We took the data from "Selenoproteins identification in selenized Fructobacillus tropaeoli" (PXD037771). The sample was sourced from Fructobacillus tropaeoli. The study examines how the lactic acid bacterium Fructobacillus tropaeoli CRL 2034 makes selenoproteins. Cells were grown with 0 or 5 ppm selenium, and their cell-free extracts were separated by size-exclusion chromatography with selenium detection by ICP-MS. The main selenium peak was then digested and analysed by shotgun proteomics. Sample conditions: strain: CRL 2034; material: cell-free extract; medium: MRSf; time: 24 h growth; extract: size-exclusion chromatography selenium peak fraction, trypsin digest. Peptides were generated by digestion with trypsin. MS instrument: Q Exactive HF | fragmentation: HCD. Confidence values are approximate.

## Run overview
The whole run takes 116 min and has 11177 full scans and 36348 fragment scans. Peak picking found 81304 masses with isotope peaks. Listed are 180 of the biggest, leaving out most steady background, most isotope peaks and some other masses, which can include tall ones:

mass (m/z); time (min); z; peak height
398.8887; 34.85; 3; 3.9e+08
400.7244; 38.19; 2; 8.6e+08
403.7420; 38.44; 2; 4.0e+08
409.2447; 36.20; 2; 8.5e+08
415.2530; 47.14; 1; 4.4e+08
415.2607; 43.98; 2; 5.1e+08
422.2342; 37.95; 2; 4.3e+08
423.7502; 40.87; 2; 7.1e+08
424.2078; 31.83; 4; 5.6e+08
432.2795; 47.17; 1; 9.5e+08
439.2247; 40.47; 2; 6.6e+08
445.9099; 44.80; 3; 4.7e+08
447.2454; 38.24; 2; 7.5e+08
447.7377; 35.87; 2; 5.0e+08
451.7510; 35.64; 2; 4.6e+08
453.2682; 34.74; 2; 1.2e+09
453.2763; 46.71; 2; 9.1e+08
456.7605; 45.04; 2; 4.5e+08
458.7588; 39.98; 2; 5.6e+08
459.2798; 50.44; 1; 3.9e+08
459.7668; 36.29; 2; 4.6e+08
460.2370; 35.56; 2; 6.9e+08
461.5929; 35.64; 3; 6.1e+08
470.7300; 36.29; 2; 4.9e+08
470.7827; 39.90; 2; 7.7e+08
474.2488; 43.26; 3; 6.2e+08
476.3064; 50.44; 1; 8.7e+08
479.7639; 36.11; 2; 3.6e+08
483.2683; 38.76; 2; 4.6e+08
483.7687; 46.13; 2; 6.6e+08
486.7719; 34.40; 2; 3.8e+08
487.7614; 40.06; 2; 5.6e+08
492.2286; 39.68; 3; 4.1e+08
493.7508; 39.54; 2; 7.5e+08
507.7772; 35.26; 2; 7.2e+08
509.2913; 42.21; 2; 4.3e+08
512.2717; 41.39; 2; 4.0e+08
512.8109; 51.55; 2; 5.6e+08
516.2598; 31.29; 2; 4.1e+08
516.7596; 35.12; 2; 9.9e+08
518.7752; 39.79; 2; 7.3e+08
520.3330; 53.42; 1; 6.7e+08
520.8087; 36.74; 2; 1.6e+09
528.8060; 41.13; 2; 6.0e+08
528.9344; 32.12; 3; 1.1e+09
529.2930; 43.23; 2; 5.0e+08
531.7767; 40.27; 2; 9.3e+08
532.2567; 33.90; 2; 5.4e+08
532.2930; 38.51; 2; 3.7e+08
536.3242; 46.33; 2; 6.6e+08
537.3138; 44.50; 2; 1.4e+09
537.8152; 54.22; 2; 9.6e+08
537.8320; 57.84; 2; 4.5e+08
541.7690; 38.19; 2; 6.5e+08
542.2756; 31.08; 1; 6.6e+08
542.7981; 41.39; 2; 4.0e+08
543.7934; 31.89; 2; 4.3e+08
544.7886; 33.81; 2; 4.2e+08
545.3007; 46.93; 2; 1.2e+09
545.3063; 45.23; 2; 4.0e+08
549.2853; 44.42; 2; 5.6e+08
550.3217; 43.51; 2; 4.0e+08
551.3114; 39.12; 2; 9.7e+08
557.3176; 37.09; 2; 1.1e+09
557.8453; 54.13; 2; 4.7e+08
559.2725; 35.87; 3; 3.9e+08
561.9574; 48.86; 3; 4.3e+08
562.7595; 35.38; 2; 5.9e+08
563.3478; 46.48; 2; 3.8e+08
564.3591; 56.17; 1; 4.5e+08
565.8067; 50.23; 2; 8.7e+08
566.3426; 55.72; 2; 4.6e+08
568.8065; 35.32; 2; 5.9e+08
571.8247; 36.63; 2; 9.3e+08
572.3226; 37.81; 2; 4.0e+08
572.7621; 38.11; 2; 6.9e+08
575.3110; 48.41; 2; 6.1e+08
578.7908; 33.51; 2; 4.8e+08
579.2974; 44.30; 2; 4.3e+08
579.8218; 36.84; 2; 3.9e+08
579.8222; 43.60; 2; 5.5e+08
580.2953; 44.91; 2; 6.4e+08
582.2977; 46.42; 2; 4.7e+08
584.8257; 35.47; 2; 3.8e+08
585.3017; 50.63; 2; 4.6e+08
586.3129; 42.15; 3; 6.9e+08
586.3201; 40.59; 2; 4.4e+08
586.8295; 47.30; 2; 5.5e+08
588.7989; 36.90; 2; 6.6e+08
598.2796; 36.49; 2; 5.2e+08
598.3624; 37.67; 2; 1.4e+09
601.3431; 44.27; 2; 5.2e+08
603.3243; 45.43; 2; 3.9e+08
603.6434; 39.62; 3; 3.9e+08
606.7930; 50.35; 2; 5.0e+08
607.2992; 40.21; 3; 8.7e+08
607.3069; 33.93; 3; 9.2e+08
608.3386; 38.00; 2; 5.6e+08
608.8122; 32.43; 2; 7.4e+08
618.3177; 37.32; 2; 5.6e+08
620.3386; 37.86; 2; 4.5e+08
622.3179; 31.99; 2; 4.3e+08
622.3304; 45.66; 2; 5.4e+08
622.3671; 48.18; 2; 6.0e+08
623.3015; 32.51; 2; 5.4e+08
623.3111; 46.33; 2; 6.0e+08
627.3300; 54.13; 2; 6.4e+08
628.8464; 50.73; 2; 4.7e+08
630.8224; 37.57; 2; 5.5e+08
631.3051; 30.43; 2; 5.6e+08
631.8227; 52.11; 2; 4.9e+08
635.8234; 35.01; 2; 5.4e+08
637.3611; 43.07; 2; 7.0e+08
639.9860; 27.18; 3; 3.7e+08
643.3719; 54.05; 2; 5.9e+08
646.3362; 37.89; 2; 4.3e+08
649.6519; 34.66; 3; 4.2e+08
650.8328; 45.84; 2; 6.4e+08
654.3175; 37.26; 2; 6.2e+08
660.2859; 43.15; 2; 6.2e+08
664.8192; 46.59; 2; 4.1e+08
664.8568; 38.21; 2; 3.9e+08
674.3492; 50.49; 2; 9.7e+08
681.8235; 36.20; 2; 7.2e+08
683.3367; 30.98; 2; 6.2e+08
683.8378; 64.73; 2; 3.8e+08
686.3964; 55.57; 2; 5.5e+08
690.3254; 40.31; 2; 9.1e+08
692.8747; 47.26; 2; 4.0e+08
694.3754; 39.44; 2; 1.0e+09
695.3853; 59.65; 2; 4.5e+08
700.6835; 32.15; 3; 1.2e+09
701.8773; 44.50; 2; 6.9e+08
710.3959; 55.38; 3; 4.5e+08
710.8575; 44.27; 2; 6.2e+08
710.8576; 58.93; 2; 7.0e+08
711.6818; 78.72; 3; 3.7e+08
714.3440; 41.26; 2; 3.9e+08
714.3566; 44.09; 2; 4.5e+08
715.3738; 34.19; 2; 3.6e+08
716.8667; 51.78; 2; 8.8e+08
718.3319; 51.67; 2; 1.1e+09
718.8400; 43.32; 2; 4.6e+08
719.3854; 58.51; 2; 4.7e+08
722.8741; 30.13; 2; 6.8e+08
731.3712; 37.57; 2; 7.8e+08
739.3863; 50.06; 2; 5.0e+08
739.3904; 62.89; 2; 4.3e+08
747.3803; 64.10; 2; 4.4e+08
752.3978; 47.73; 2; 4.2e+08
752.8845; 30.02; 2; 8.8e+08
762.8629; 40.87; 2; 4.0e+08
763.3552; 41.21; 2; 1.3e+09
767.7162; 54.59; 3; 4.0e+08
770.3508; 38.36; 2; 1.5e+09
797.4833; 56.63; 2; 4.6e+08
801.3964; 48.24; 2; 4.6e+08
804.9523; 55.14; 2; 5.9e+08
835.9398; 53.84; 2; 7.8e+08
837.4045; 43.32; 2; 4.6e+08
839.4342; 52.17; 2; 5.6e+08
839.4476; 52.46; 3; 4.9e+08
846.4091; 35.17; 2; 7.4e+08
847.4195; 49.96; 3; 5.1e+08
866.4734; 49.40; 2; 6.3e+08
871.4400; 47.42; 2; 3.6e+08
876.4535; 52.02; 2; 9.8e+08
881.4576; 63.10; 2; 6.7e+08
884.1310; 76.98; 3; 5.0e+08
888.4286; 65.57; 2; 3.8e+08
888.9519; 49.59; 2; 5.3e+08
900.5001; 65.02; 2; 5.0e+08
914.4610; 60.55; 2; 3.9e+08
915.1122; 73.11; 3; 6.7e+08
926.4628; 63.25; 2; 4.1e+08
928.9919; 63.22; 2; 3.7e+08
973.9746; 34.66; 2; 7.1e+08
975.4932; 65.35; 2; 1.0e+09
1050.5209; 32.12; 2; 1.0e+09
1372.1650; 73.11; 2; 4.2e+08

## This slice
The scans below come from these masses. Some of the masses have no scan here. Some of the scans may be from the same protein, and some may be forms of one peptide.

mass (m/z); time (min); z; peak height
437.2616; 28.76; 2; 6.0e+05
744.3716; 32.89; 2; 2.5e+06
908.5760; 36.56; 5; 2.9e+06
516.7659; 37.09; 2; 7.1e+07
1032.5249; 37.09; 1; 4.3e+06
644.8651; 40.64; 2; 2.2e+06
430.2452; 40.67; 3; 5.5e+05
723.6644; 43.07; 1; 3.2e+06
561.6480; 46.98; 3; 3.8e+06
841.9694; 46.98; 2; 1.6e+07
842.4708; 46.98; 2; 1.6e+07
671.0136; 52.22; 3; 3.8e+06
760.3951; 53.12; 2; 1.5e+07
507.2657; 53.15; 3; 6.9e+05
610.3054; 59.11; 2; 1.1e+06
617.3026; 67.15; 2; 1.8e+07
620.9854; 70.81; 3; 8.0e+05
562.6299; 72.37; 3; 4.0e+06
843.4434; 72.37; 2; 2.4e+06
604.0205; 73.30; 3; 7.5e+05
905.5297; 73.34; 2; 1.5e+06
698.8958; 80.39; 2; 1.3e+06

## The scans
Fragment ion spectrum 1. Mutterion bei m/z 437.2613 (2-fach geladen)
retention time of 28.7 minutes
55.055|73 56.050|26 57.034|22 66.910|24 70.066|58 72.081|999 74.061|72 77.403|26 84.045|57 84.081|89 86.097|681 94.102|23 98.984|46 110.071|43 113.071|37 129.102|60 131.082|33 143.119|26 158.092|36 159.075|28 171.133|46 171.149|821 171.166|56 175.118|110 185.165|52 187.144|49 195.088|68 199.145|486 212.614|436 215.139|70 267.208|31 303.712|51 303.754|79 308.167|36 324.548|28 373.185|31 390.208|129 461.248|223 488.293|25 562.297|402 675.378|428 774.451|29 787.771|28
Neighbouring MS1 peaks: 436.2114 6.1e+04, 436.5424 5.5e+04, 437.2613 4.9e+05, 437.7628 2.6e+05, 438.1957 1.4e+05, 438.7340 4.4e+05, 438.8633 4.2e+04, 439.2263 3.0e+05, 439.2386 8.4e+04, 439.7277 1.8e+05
Ion assignments: 72.081: imm. V; 171.149: a2; 86.097: imm. L/I; 199.145: b2; 675.378: y7; 562.297: y6; 461.248: y5; 390.208: y4; 175.118: y1; 74.061: imm. T; 215.139: int. IT; 187.144: int. IT-CO; 158.092: y1-NH3; 131.082: int. GT-CO; 373.185: y4-NH3; 774.451: y8; 159.075: int. GT
Proposed sequence: VVITAGGTR (prob. 99%)

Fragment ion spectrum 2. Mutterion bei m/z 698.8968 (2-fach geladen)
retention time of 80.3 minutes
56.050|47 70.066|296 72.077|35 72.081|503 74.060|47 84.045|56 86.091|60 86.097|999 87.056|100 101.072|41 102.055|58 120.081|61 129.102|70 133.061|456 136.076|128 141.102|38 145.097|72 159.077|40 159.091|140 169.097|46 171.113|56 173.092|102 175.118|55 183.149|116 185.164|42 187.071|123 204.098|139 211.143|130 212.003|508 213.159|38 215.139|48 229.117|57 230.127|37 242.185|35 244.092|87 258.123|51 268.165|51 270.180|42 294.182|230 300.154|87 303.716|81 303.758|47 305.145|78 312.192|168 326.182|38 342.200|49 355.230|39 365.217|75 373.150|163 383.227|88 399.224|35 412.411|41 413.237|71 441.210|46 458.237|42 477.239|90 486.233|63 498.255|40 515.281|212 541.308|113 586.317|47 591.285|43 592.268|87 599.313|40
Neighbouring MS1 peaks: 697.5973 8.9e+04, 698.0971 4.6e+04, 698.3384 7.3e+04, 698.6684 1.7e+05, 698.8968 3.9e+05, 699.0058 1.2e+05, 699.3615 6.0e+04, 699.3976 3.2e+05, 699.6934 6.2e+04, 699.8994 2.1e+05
Ion assignments: 86.097: imm. L/I; 72.081: imm. V; 133.061: y1; 70.066: imm. P; 294.182: int. PLT-H2O; 515.281: y5; 312.192: int. PLT; 373.150: b3; 159.091: imm. W; 204.098: y2; 211.143: int. PL; 187.071: y2-NH3; 183.149: int. PL-CO; 173.092: int. TA; 87.056: imm. N; 383.227: int. APLT; 300.154: int. ADL; 305.145: y3; 145.097: int. TA-CO; 413.237: int. ADLI; 486.233: b4; 229.117: int. DL; 258.123: b2; 342.200: int. DLI; 215.139: int. LT; 74.060: imm. T; 586.317: y6; 169.097: int. AP; 185.164: int. IV-CO; 458.237: a4; 498.255: y5-NH3; 599.313: b5; 213.159: int. IV; 141.102: int. AP-CO; 230.127: a2
Proposed sequence: WADLIVLAPLTAN (prob. 99%)

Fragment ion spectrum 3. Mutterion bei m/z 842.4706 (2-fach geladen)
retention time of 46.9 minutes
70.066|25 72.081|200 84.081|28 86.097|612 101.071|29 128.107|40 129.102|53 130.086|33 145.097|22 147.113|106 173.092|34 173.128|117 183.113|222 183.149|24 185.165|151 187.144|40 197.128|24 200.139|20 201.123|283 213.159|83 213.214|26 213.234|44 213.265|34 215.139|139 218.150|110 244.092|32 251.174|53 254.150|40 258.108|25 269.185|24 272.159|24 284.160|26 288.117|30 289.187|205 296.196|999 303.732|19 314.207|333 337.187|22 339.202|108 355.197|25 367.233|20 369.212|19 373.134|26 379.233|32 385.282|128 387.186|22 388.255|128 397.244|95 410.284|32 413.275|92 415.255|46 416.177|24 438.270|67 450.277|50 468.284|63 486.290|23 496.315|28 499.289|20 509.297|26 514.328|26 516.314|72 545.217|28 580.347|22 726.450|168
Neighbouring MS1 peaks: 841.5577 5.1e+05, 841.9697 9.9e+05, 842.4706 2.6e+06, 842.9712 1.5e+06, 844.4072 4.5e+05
Ion assignments: 296.196: b3-H2O; 86.097: imm. L/I; 314.207: b3; 201.123: b2; 183.113: b2-H2O; 289.187: y3; 72.081: imm. V; 726.450: y7; 185.165: int. LV-CO; 215.139: int. TL; 388.255: y4; 385.282: a4; 173.128: a2; 218.150: y2; 339.202: int. PIQ; 147.113: y1; 413.275: b4; 213.159: int. LV; 516.314: y5; 438.270: int. PIQV; 129.102: y1-H2O; 415.255: int. TLVT; 187.144: int. TL-CO; 173.092: int. TA; 130.086: y1-NH3; 244.092: int. DQ; 288.117: int. TAD; 101.071: imm. Q; 496.315: b5-H2O; 84.081: imm. K-NH3; 373.134: int. DQE; 514.328: b5; 258.108: int. QE; 70.066: imm. P; 272.159: y3-NH3; 197.128: int. TL-H2O; 416.177: int. TADQ; 387.186: int. VTAD; 580.347: int. PIQVAA; 145.097: int. TA-CO; 200.139: y2-H2O; 499.289: y5-NH3
Proposed sequence: VTLVTADQEPIQVAAK as its M+1 isotope (prob. 99%)

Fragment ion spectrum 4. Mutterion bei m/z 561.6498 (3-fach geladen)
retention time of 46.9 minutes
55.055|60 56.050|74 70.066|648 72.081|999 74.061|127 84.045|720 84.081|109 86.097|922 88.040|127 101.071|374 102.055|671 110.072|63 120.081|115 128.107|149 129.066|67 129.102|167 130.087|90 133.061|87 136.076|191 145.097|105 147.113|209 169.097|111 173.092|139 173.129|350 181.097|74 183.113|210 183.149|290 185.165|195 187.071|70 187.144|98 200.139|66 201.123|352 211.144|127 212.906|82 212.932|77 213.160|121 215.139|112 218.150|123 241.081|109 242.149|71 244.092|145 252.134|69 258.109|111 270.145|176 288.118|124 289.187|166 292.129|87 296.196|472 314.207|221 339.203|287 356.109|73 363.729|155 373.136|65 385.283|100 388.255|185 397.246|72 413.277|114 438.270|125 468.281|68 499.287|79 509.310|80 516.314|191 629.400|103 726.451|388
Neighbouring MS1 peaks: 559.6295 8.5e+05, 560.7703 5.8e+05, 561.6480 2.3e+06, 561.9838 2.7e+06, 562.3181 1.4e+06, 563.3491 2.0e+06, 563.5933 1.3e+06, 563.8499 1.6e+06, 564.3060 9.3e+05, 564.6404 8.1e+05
Ion assignments: 72.081: imm. V; 86.097: imm. L/I; 84.045: imm. E-H2O; 102.055: imm. E; 70.066: imm. P; 296.196: b3-H2O; 726.451: y7; 101.071: imm. Q; 201.123: b2; 173.129: a2; 183.149: int. PI-CO; 339.203: int. PIQ; 314.207: b3; 183.113: b2-H2O; 147.113: y1; 185.165: int. LV-CO; 516.314: y5; 388.255: y4; 129.102: y1-H2O; 289.187: y3; 363.729: y7^2; 244.092: int. DQ; 173.092: int. TA; 88.040: imm. D; 74.061: y1^2; 211.144: int. PI; 438.270: int. PIQV; 288.118: int. TAD; 218.150: y2; 213.160: int. LV; 413.277: b4; 215.139: int. TL; 258.109: int. QE; 84.081: imm. K-NH3; 145.097: y3^2; 629.400: y6; 385.283: a4; 187.144: int. TL-CO; 130.087: y1-NH3; 509.310: int. PIQVA; 499.287: y5-NH3; 242.149: int. IQ; 187.071: int. AD; 200.139: y2-H2O; 373.136: int. DQE
Proposed sequence: VTLVTADQEPIQVAAK (prob. 99%)

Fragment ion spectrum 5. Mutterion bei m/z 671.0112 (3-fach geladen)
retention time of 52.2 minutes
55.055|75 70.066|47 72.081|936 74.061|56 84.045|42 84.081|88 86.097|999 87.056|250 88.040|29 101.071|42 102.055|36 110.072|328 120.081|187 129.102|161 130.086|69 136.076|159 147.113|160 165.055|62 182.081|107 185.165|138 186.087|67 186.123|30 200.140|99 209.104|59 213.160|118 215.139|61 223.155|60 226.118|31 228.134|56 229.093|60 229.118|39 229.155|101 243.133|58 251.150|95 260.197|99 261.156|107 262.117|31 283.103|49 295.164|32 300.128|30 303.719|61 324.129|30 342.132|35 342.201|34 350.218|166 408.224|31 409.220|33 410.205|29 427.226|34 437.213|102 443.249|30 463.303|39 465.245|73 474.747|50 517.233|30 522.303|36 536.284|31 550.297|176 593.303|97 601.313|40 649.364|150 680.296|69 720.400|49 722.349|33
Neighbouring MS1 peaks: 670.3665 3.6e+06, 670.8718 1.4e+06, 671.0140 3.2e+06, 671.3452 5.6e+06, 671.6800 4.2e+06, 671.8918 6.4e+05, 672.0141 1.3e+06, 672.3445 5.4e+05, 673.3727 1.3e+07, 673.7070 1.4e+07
Ion assignments: 86.097: imm. L/I; 72.081: imm. V; 110.072: imm. H; 87.056: imm. N; 120.081: imm. F; 550.297: b5; 129.102: y1-H2O; 147.113: y1; 649.364: b6; 185.165: int. IV-CO; 213.160: int. IV; 261.156: y2; 437.213: b4; 593.303: y6; 84.081: imm. K-NH3; 465.245: y4; 130.086: y1-NH3; 186.087: int. AN; 215.139: int. LE-CO; 229.093: int. NN; 209.104: b2; 243.133: int. LE; 74.061: y1^2; 474.747: b9^2; 720.400: b7; 84.045: imm. E-H2O; 229.118: int. DL; 522.303: a5; 102.055: imm. E; 342.201: int. DLI; 409.220: a4; 722.349: y7; 262.117: int. FN; 536.284: y5; 408.224: y3; 300.128: int. ANN; 324.129: b3; 88.040: imm. D
Proposed sequence: HADLIVANNVLEEGAGFNK (prob. 99%)

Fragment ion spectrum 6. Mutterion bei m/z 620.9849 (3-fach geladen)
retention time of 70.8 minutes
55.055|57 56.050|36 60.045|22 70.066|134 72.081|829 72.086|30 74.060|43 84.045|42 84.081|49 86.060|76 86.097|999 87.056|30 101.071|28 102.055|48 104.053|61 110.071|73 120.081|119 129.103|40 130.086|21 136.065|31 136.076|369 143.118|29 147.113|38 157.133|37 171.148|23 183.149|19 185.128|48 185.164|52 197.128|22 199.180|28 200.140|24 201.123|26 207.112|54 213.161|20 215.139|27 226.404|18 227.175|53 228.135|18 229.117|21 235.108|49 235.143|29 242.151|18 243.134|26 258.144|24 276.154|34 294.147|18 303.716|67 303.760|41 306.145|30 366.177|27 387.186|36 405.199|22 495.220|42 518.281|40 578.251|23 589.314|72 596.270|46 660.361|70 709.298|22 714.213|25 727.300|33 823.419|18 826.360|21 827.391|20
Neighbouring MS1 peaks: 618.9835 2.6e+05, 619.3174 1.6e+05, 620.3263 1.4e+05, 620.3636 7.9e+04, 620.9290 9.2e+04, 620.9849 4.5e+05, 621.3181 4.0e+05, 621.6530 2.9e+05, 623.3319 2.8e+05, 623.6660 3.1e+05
Ion assignments: 86.097: imm. L/I; 72.081: imm. V; 136.076: imm. Y; 110.071: imm. H; 589.314: y5; 660.361: y6; 104.053: imm. M; 207.112: int. YA-CO; 185.164: int. VL-CO; 235.108: int. YA; 84.081: imm. K-NH3; 102.055: imm. E; 185.128: int. AL; 596.270: b5; 74.060: y1^2; 84.045: imm. E-H2O; 495.220: b4; 129.103: y1-H2O; 518.281: y4; 147.113: y1; 157.133: int. AL-CO; 387.186: y3-H2O; 276.154: y2; 727.300: b6; 306.145: int. YAA; 366.177: b3; 215.139: int. LE-CO; 243.134: int. LE; 201.123: a2; 258.144: y2-H2O; 578.251: b5-H2O; 405.199: y3; 709.298: b6-H2O; 130.086: y1-NH3; 826.360: b7; 229.117: b2; 213.161: int. VL; 823.419: y7
Proposed sequence: DIHETMVLVYAALEEK (prob. 99%)

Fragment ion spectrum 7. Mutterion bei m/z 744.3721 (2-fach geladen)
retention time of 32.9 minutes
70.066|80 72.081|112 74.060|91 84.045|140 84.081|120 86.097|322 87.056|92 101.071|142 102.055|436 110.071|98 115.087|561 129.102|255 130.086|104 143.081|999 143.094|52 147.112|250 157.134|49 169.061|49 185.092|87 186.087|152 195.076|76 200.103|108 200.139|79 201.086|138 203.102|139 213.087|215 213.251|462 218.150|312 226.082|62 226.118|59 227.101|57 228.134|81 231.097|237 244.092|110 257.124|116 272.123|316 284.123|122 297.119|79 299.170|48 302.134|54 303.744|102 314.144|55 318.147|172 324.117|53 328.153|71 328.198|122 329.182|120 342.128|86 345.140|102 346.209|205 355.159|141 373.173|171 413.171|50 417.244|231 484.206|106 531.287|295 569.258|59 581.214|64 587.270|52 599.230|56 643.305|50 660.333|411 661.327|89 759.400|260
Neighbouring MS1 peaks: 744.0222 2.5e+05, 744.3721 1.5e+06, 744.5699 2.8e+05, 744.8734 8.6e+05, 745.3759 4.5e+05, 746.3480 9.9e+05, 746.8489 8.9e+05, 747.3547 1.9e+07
Ion assignments: 143.081: b2; 115.087: a2; 102.055: imm. E; 660.333: y6; 86.097: imm. L/I; 272.123: b3; 218.150: y2; 531.287: y5; 759.400: y7; 129.102: y1-H2O; 147.112: y1; 231.097: int. ET; 417.244: y4; 213.087: int. ET-H2O; 346.209: y3; 373.173: b4; 186.087: int. NA; 101.071: imm. Q; 355.159: b4-H2O; 84.045: imm. E-H2O; 203.102: int. ET-CO; 201.086: int. AE; 284.123: int. AET-H2O; 328.198: y3-H2O; 84.081: imm. K-NH3; 329.182: y3-NH3; 72.081: imm. V; 244.092: int. EN; 200.103: int. AQ; 484.206: b5-H2O; 130.086: y1-NH3; 345.140: int. TEN; 87.056: imm. N; 74.060: imm. T; 228.134: int. NL; 200.139: y2-H2O; 226.082: int. EN-H2O; 599.230: b6-NH3; 314.144: int. NAQ; 302.134: int. AET; 643.305: y6-NH3
Proposed sequence: AAETENLVENAQAK (prob. 99%)

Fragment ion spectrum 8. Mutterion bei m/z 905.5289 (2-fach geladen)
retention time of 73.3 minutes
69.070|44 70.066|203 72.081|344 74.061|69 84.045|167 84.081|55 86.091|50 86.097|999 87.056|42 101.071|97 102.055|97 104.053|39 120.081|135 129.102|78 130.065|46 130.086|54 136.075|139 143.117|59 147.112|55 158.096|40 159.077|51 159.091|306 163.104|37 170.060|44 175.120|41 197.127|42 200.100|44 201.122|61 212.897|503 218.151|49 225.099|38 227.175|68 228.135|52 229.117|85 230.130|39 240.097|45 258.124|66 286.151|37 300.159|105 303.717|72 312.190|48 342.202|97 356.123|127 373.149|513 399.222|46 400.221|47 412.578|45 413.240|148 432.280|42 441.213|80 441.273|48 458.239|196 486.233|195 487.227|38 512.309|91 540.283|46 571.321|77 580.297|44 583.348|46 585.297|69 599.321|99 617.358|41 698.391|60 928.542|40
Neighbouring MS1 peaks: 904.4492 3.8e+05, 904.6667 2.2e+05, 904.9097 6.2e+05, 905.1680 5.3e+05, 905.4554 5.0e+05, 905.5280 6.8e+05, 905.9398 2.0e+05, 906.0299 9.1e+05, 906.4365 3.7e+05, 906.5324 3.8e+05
Against scan 2, the neutral mass is about 413.26 Da heavier. Recurring here: scan 2's b2, b3, b4 and b5. Shifted by that mass: that scan's y2 to 617.358 (y6 here), y5 to 928.542 (y9 here).
Ion assignments: 86.097: imm. L/I; 373.149: b3; 72.081: imm. V; 159.091: imm. W; 70.066: imm. P; 458.239: a4; 486.233: b4; 413.240: int. ADLI; 599.321: b5; 342.202: int. DLI; 229.117: int. DL; 129.102: y1-H2O; 571.321: a5; 74.061: imm. T; 227.175: int. LI; 258.124: b2; 201.122: y2-NH3; 698.391: b6; 147.112: y1; 84.081: imm. K-NH3; 130.086: y1-NH3; 218.151: y2; 312.190: int. PLT; 87.056: imm. N; 432.280: y4; 617.358: y6; 928.542: y9; 230.130: a2
Proposed sequence: WADLIVLAPLTANTLAK (prob. 99%)

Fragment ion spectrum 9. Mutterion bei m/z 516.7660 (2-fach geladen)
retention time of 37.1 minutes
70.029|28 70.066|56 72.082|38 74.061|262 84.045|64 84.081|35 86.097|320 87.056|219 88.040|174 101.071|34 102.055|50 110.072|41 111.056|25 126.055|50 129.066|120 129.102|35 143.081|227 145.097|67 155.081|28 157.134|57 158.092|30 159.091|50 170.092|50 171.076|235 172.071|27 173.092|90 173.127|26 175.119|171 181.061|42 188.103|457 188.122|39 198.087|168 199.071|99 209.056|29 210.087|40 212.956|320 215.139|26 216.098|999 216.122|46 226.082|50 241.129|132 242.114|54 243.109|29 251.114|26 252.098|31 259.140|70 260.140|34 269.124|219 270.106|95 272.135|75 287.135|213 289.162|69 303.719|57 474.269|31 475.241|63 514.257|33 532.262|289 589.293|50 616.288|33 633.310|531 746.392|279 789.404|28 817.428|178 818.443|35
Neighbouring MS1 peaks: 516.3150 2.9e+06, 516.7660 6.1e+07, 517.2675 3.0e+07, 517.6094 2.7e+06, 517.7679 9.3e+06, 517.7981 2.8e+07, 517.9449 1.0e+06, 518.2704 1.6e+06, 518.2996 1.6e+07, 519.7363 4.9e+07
Ion assignments: 216.098: b2; 633.310: y5; 188.103: a2; 86.097: imm. L/I; 532.262: y4; 746.392: y6; 74.061: imm. T; 87.056: a1; 269.124: b3-H2O; 287.135: b3; 817.428: y7; 175.119: y1; 198.087: b2-H2O; 199.071: b2-NH3; 270.106: b3-NH3; 173.092: int. TA; 272.135: y2-NH3; 259.140: a3; 289.162: y2; 145.097: int. TA-CO; 475.241: y3; 159.091: imm. W; 616.288: y5-NH3; 158.092: y1-NH3; 155.081: int. TA-H2O; 215.139: int. LT
Proposed sequence: NTALTGWNR (prob. 99%)

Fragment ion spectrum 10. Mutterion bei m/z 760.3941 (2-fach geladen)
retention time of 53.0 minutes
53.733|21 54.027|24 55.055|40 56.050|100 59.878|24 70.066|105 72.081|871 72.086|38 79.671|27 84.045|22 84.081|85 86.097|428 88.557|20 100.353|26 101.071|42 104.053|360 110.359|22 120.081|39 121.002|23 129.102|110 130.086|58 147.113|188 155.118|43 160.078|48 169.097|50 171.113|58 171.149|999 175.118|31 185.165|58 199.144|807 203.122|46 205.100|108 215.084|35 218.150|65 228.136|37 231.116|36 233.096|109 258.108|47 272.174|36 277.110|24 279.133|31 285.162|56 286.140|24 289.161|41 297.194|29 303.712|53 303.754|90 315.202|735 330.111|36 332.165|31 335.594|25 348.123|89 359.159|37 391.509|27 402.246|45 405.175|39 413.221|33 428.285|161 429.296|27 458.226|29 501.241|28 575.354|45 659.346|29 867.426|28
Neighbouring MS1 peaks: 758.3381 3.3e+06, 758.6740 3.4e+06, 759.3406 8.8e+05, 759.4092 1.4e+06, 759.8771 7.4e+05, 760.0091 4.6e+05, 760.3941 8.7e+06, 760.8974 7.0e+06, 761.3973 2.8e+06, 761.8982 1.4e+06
Ion assignments: 171.149: a2; 72.081: imm. V; 199.144: b2; 315.202: y3; 86.097: imm. L/I; 104.053: imm. M; 147.113: y1; 428.285: y4; 129.102: y1-H2O; 233.096: int. MT; 205.100: int. MT-CO; 70.066: imm. P; 348.123: int. MTD; 84.081: imm. K-NH3; 218.150: y2; 130.086: y1-NH3; 169.097: int. PA; 258.108: int. QE; 203.122: int. VM-CO; 575.354: y5; 101.071: imm. Q; 405.175: int. QEF; 120.081: imm. F; 330.111: int. MTD-H2O; 231.116: int. VM; 215.084: int. MT-H2O; 413.221: b4-H2O; 332.165: int. VMT; 297.194: y3-H2O; 84.045: imm. E-H2O
Proposed sequence: VVMTDAAQEFLPAK (prob. 90%)

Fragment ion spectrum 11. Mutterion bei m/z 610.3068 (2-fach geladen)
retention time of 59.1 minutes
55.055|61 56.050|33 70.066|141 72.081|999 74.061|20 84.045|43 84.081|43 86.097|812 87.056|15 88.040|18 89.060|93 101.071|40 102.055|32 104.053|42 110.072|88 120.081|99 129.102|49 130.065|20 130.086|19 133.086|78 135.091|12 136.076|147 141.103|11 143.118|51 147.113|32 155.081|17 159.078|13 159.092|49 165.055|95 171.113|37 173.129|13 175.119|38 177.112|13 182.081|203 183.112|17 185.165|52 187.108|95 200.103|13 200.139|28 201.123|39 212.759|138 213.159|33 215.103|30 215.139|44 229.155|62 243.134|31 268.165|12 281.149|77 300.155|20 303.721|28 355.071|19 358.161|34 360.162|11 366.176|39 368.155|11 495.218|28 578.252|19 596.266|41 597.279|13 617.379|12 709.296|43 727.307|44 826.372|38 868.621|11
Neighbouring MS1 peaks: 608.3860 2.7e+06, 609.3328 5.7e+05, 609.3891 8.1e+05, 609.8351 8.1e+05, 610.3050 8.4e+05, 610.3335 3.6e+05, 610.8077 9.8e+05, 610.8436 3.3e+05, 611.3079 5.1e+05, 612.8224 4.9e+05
Against scan 6, the neutral mass is about 641.33 Da lighter. Shared peaks include scan 6's b3, b4, b5, b6 and b7. Shifted by that mass: scan 6's y7 to 182.081 (y1 here).
Ion assignments: 72.081: imm. V; 86.097: imm. L/I; 182.081: y1; 136.076: imm. Y; 110.072: imm. H; 281.149: y2; 185.165: int. VL-CO; 727.307: b6; 84.045: imm. E-H2O; 709.296: b6-H2O; 104.053: imm. M; 596.266: b5; 366.176: b3; 201.123: a2; 826.372: b7; 213.159: int. VL; 102.055: imm. E; 495.218: b4; 74.061: imm. T; 578.252: b5-H2O; 88.040: a1; 368.155: int. HET
Proposed sequence: DIHETMVLVY (prob. 90%)

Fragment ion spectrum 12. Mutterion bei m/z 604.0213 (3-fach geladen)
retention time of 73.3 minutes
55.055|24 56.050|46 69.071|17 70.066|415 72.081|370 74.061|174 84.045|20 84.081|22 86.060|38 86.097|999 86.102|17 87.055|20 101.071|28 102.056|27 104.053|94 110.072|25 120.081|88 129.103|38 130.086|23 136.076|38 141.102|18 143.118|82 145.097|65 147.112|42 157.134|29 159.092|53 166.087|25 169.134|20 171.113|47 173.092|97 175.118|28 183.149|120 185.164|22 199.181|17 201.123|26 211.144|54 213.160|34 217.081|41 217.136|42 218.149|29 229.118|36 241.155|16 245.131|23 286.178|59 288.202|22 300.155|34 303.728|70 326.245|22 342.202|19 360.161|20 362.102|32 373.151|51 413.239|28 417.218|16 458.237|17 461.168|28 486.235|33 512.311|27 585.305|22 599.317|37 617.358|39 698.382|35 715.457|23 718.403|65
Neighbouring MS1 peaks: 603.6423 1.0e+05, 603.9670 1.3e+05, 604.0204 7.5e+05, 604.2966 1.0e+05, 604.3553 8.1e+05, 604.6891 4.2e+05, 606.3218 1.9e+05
Same neutral mass as scan 8, in a different charge state and at about the same time. Recurring here: that scan's b3, b4, b5, b6, y1, y2 and y6.
Ion assignments: 86.097: imm. L/I; 70.066: imm. P; 72.081: imm. V; 74.061: y1^2; 183.149: int. PL-CO; 173.092: int. TA; 718.403: y7; 145.097: int. TA-CO; 286.178: int. LTA; 211.144: int. PL; 159.092: imm. W; 373.151: b3; 147.112: y1; 617.358: y6; 129.103: y1-H2O; 599.317: b5; 229.118: int. DL; 698.382: b6; 213.160: int. IV; 300.155: int. ADL; 486.235: b4; 218.149: y2; 413.239: int. ADLI; 201.123: y2-NH3; 130.086: y1-NH3; 185.164: int. IV-CO; 84.081: imm. K-NH3; 326.245: int. LIV; 87.055: imm. N; 342.202: int. DLI; 458.237: a4
Proposed sequence: WADLIVLAPLTANTLAK (prob. 99%)

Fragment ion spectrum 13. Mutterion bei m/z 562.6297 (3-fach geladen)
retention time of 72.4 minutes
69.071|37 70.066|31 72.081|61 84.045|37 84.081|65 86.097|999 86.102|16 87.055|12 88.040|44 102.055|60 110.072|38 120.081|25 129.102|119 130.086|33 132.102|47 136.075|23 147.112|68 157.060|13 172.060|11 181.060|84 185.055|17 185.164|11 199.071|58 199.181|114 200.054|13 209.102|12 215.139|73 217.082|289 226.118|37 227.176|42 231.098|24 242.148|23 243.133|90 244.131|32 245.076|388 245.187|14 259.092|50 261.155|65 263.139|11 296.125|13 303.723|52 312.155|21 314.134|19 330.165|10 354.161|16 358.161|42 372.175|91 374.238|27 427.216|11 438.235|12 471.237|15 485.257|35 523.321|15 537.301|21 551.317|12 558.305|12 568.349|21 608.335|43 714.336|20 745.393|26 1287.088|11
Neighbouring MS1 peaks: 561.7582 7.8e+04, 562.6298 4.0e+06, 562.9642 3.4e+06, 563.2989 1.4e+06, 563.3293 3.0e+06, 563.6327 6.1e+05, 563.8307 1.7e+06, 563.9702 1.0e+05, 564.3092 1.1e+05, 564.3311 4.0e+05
Ion assignments: 86.097: imm. L/I; 245.076: b2; 217.082: a2; 129.102: y1-H2O; 199.181: int. II-CO; 372.175: int. IEE; 243.133: int. EI; 215.139: int. EI-CO; 147.112: y1; 84.081: imm. K-NH3; 261.155: y2; 72.081: imm. V; 102.055: imm. E; 259.092: int. EE; 88.040: a1; 608.335: y5; 358.161: b3; 227.176: int. II; 110.072: imm. H; 84.045: imm. E-H2O; 485.257: int. EIIE; 130.086: y1-NH3; 244.131: y2-NH3; 374.238: y3; 745.393: y6; 231.098: int. EE-CO; 136.075: imm. Y; 537.301: y4; 471.237: b4; 209.102: int. HA; 87.055: imm. N; 330.165: a3
Proposed sequence: DEIIEELVHAYLNK (prob. 99%)

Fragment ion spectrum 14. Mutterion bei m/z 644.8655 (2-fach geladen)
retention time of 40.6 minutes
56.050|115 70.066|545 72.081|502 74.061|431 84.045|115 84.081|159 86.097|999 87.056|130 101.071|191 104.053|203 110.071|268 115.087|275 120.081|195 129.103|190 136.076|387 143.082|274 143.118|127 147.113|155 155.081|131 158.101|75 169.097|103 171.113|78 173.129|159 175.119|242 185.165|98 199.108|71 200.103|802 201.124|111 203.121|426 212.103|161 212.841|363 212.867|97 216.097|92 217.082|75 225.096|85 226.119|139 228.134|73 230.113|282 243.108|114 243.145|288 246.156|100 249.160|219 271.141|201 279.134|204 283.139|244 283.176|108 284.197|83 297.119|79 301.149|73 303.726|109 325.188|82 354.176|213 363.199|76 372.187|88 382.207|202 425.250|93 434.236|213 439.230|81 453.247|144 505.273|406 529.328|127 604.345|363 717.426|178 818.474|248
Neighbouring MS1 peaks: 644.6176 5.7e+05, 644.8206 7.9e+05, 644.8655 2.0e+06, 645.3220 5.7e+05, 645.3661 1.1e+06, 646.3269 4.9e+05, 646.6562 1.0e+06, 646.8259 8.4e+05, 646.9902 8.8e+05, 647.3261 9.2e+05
Ion assignments: 86.097: imm. L/I; 200.103: b3; 72.081: imm. V; 74.061: imm. T; 505.273: y5; 604.345: y6; 243.145: a4; 230.113: int. GAT; 115.087: a2; 143.082: b2; 818.474: y8; 175.119: y1; 434.236: y4; 354.176: b5-H2O; 271.141: b4; 717.426: y7; 212.103: int. GAT-H2O; 453.247: b6-H2O; 372.187: b5; 284.197: int. LVA; 363.199: y3; 301.149: int. AGAT
Proposed sequence: AAGATVTLVAATSR (prob. 99%)

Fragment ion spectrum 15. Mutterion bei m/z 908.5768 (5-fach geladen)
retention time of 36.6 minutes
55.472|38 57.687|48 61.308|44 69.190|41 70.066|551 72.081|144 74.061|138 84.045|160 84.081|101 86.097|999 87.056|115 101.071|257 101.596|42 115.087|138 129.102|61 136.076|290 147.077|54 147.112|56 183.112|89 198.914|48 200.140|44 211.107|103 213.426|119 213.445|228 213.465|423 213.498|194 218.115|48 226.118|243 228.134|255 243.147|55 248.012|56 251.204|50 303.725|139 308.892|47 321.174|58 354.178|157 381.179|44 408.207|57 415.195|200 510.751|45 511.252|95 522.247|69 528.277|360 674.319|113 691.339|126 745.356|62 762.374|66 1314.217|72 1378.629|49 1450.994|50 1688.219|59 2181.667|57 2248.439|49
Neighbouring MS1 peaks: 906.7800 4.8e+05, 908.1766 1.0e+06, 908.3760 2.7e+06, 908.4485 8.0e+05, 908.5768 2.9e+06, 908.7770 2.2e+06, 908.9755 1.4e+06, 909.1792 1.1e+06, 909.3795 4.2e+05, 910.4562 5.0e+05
Ion assignments: none made
Proposed sequence: no reliable match

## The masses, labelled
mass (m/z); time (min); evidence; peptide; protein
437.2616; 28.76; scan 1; VVITAGGTR; coaBC
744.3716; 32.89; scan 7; AAETENLVENAQAK; coaBC
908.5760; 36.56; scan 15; unknown; -
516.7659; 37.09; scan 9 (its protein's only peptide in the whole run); NTALTGWNR; DUF308 family (HdeD) (A0A3F3H2C1) (rests on one peptide)
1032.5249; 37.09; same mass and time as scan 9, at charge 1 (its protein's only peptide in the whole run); NTALTGWNR; DUF308 family (HdeD) (A0A3F3H2C1) (rests on one peptide)
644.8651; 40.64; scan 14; AAGATVTLVAATSR; coaBC
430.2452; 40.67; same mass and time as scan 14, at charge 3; AAGATVTLVAATSR; coaBC
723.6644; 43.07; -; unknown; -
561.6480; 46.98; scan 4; VTLVTADQEPIQVAAK; coaBC
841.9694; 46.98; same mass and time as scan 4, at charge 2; VTLVTADQEPIQVAAK; coaBC
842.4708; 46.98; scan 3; VTLVTADQEPIQVAAK as its M+1 isotope; coaBC
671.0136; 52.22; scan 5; HADLIVANNVLEEGAGFNK; coaBC
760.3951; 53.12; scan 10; VVMTDAAQEFLPAK; coaBC
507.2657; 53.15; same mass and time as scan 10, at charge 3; VVMTDAAQEFLPAK; coaBC
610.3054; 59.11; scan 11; DIHETMVLVY; UPF0297 protein FTRO_0030850 (A0A3F3GYR4)
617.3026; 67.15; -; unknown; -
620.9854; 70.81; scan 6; DIHETMVLVYAALEEK; UPF0297 protein FTRO_0030850 (A0A3F3GYR4)
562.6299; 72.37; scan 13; DEIIEELVHAYLNK; UPF0297 protein FTRO_0030850 (A0A3F3GYR4)
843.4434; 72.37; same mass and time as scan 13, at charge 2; DEIIEELVHAYLNK; UPF0297 protein FTRO_0030850 (A0A3F3GYR4)
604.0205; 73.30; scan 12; WADLIVLAPLTANTLAK; coaBC
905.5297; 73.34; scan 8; WADLIVLAPLTANTLAK; coaBC
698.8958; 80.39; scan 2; WADLIVLAPLTAN; coaBC

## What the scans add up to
- Scans 1, 2, 3, 4, 5, 7, 8, 10, 12 and 14: 8 peptides of Coenzyme A biosynthesis bifunctional protein CoaBC (coaBC, A0ABM9MSA5). These scans cover residues 39-52, 83-99, 201-209, 236-249, 335-348, 353-371 and 376-391 of its 410 residues.
- Scans 6, 11 and 13: 3 peptides of UPF0297 protein FTRO_0030850 (FTRO_0030850, A0A3F3GYR4). These scans cover residues 19-34 and 70-83 of its 83 residues.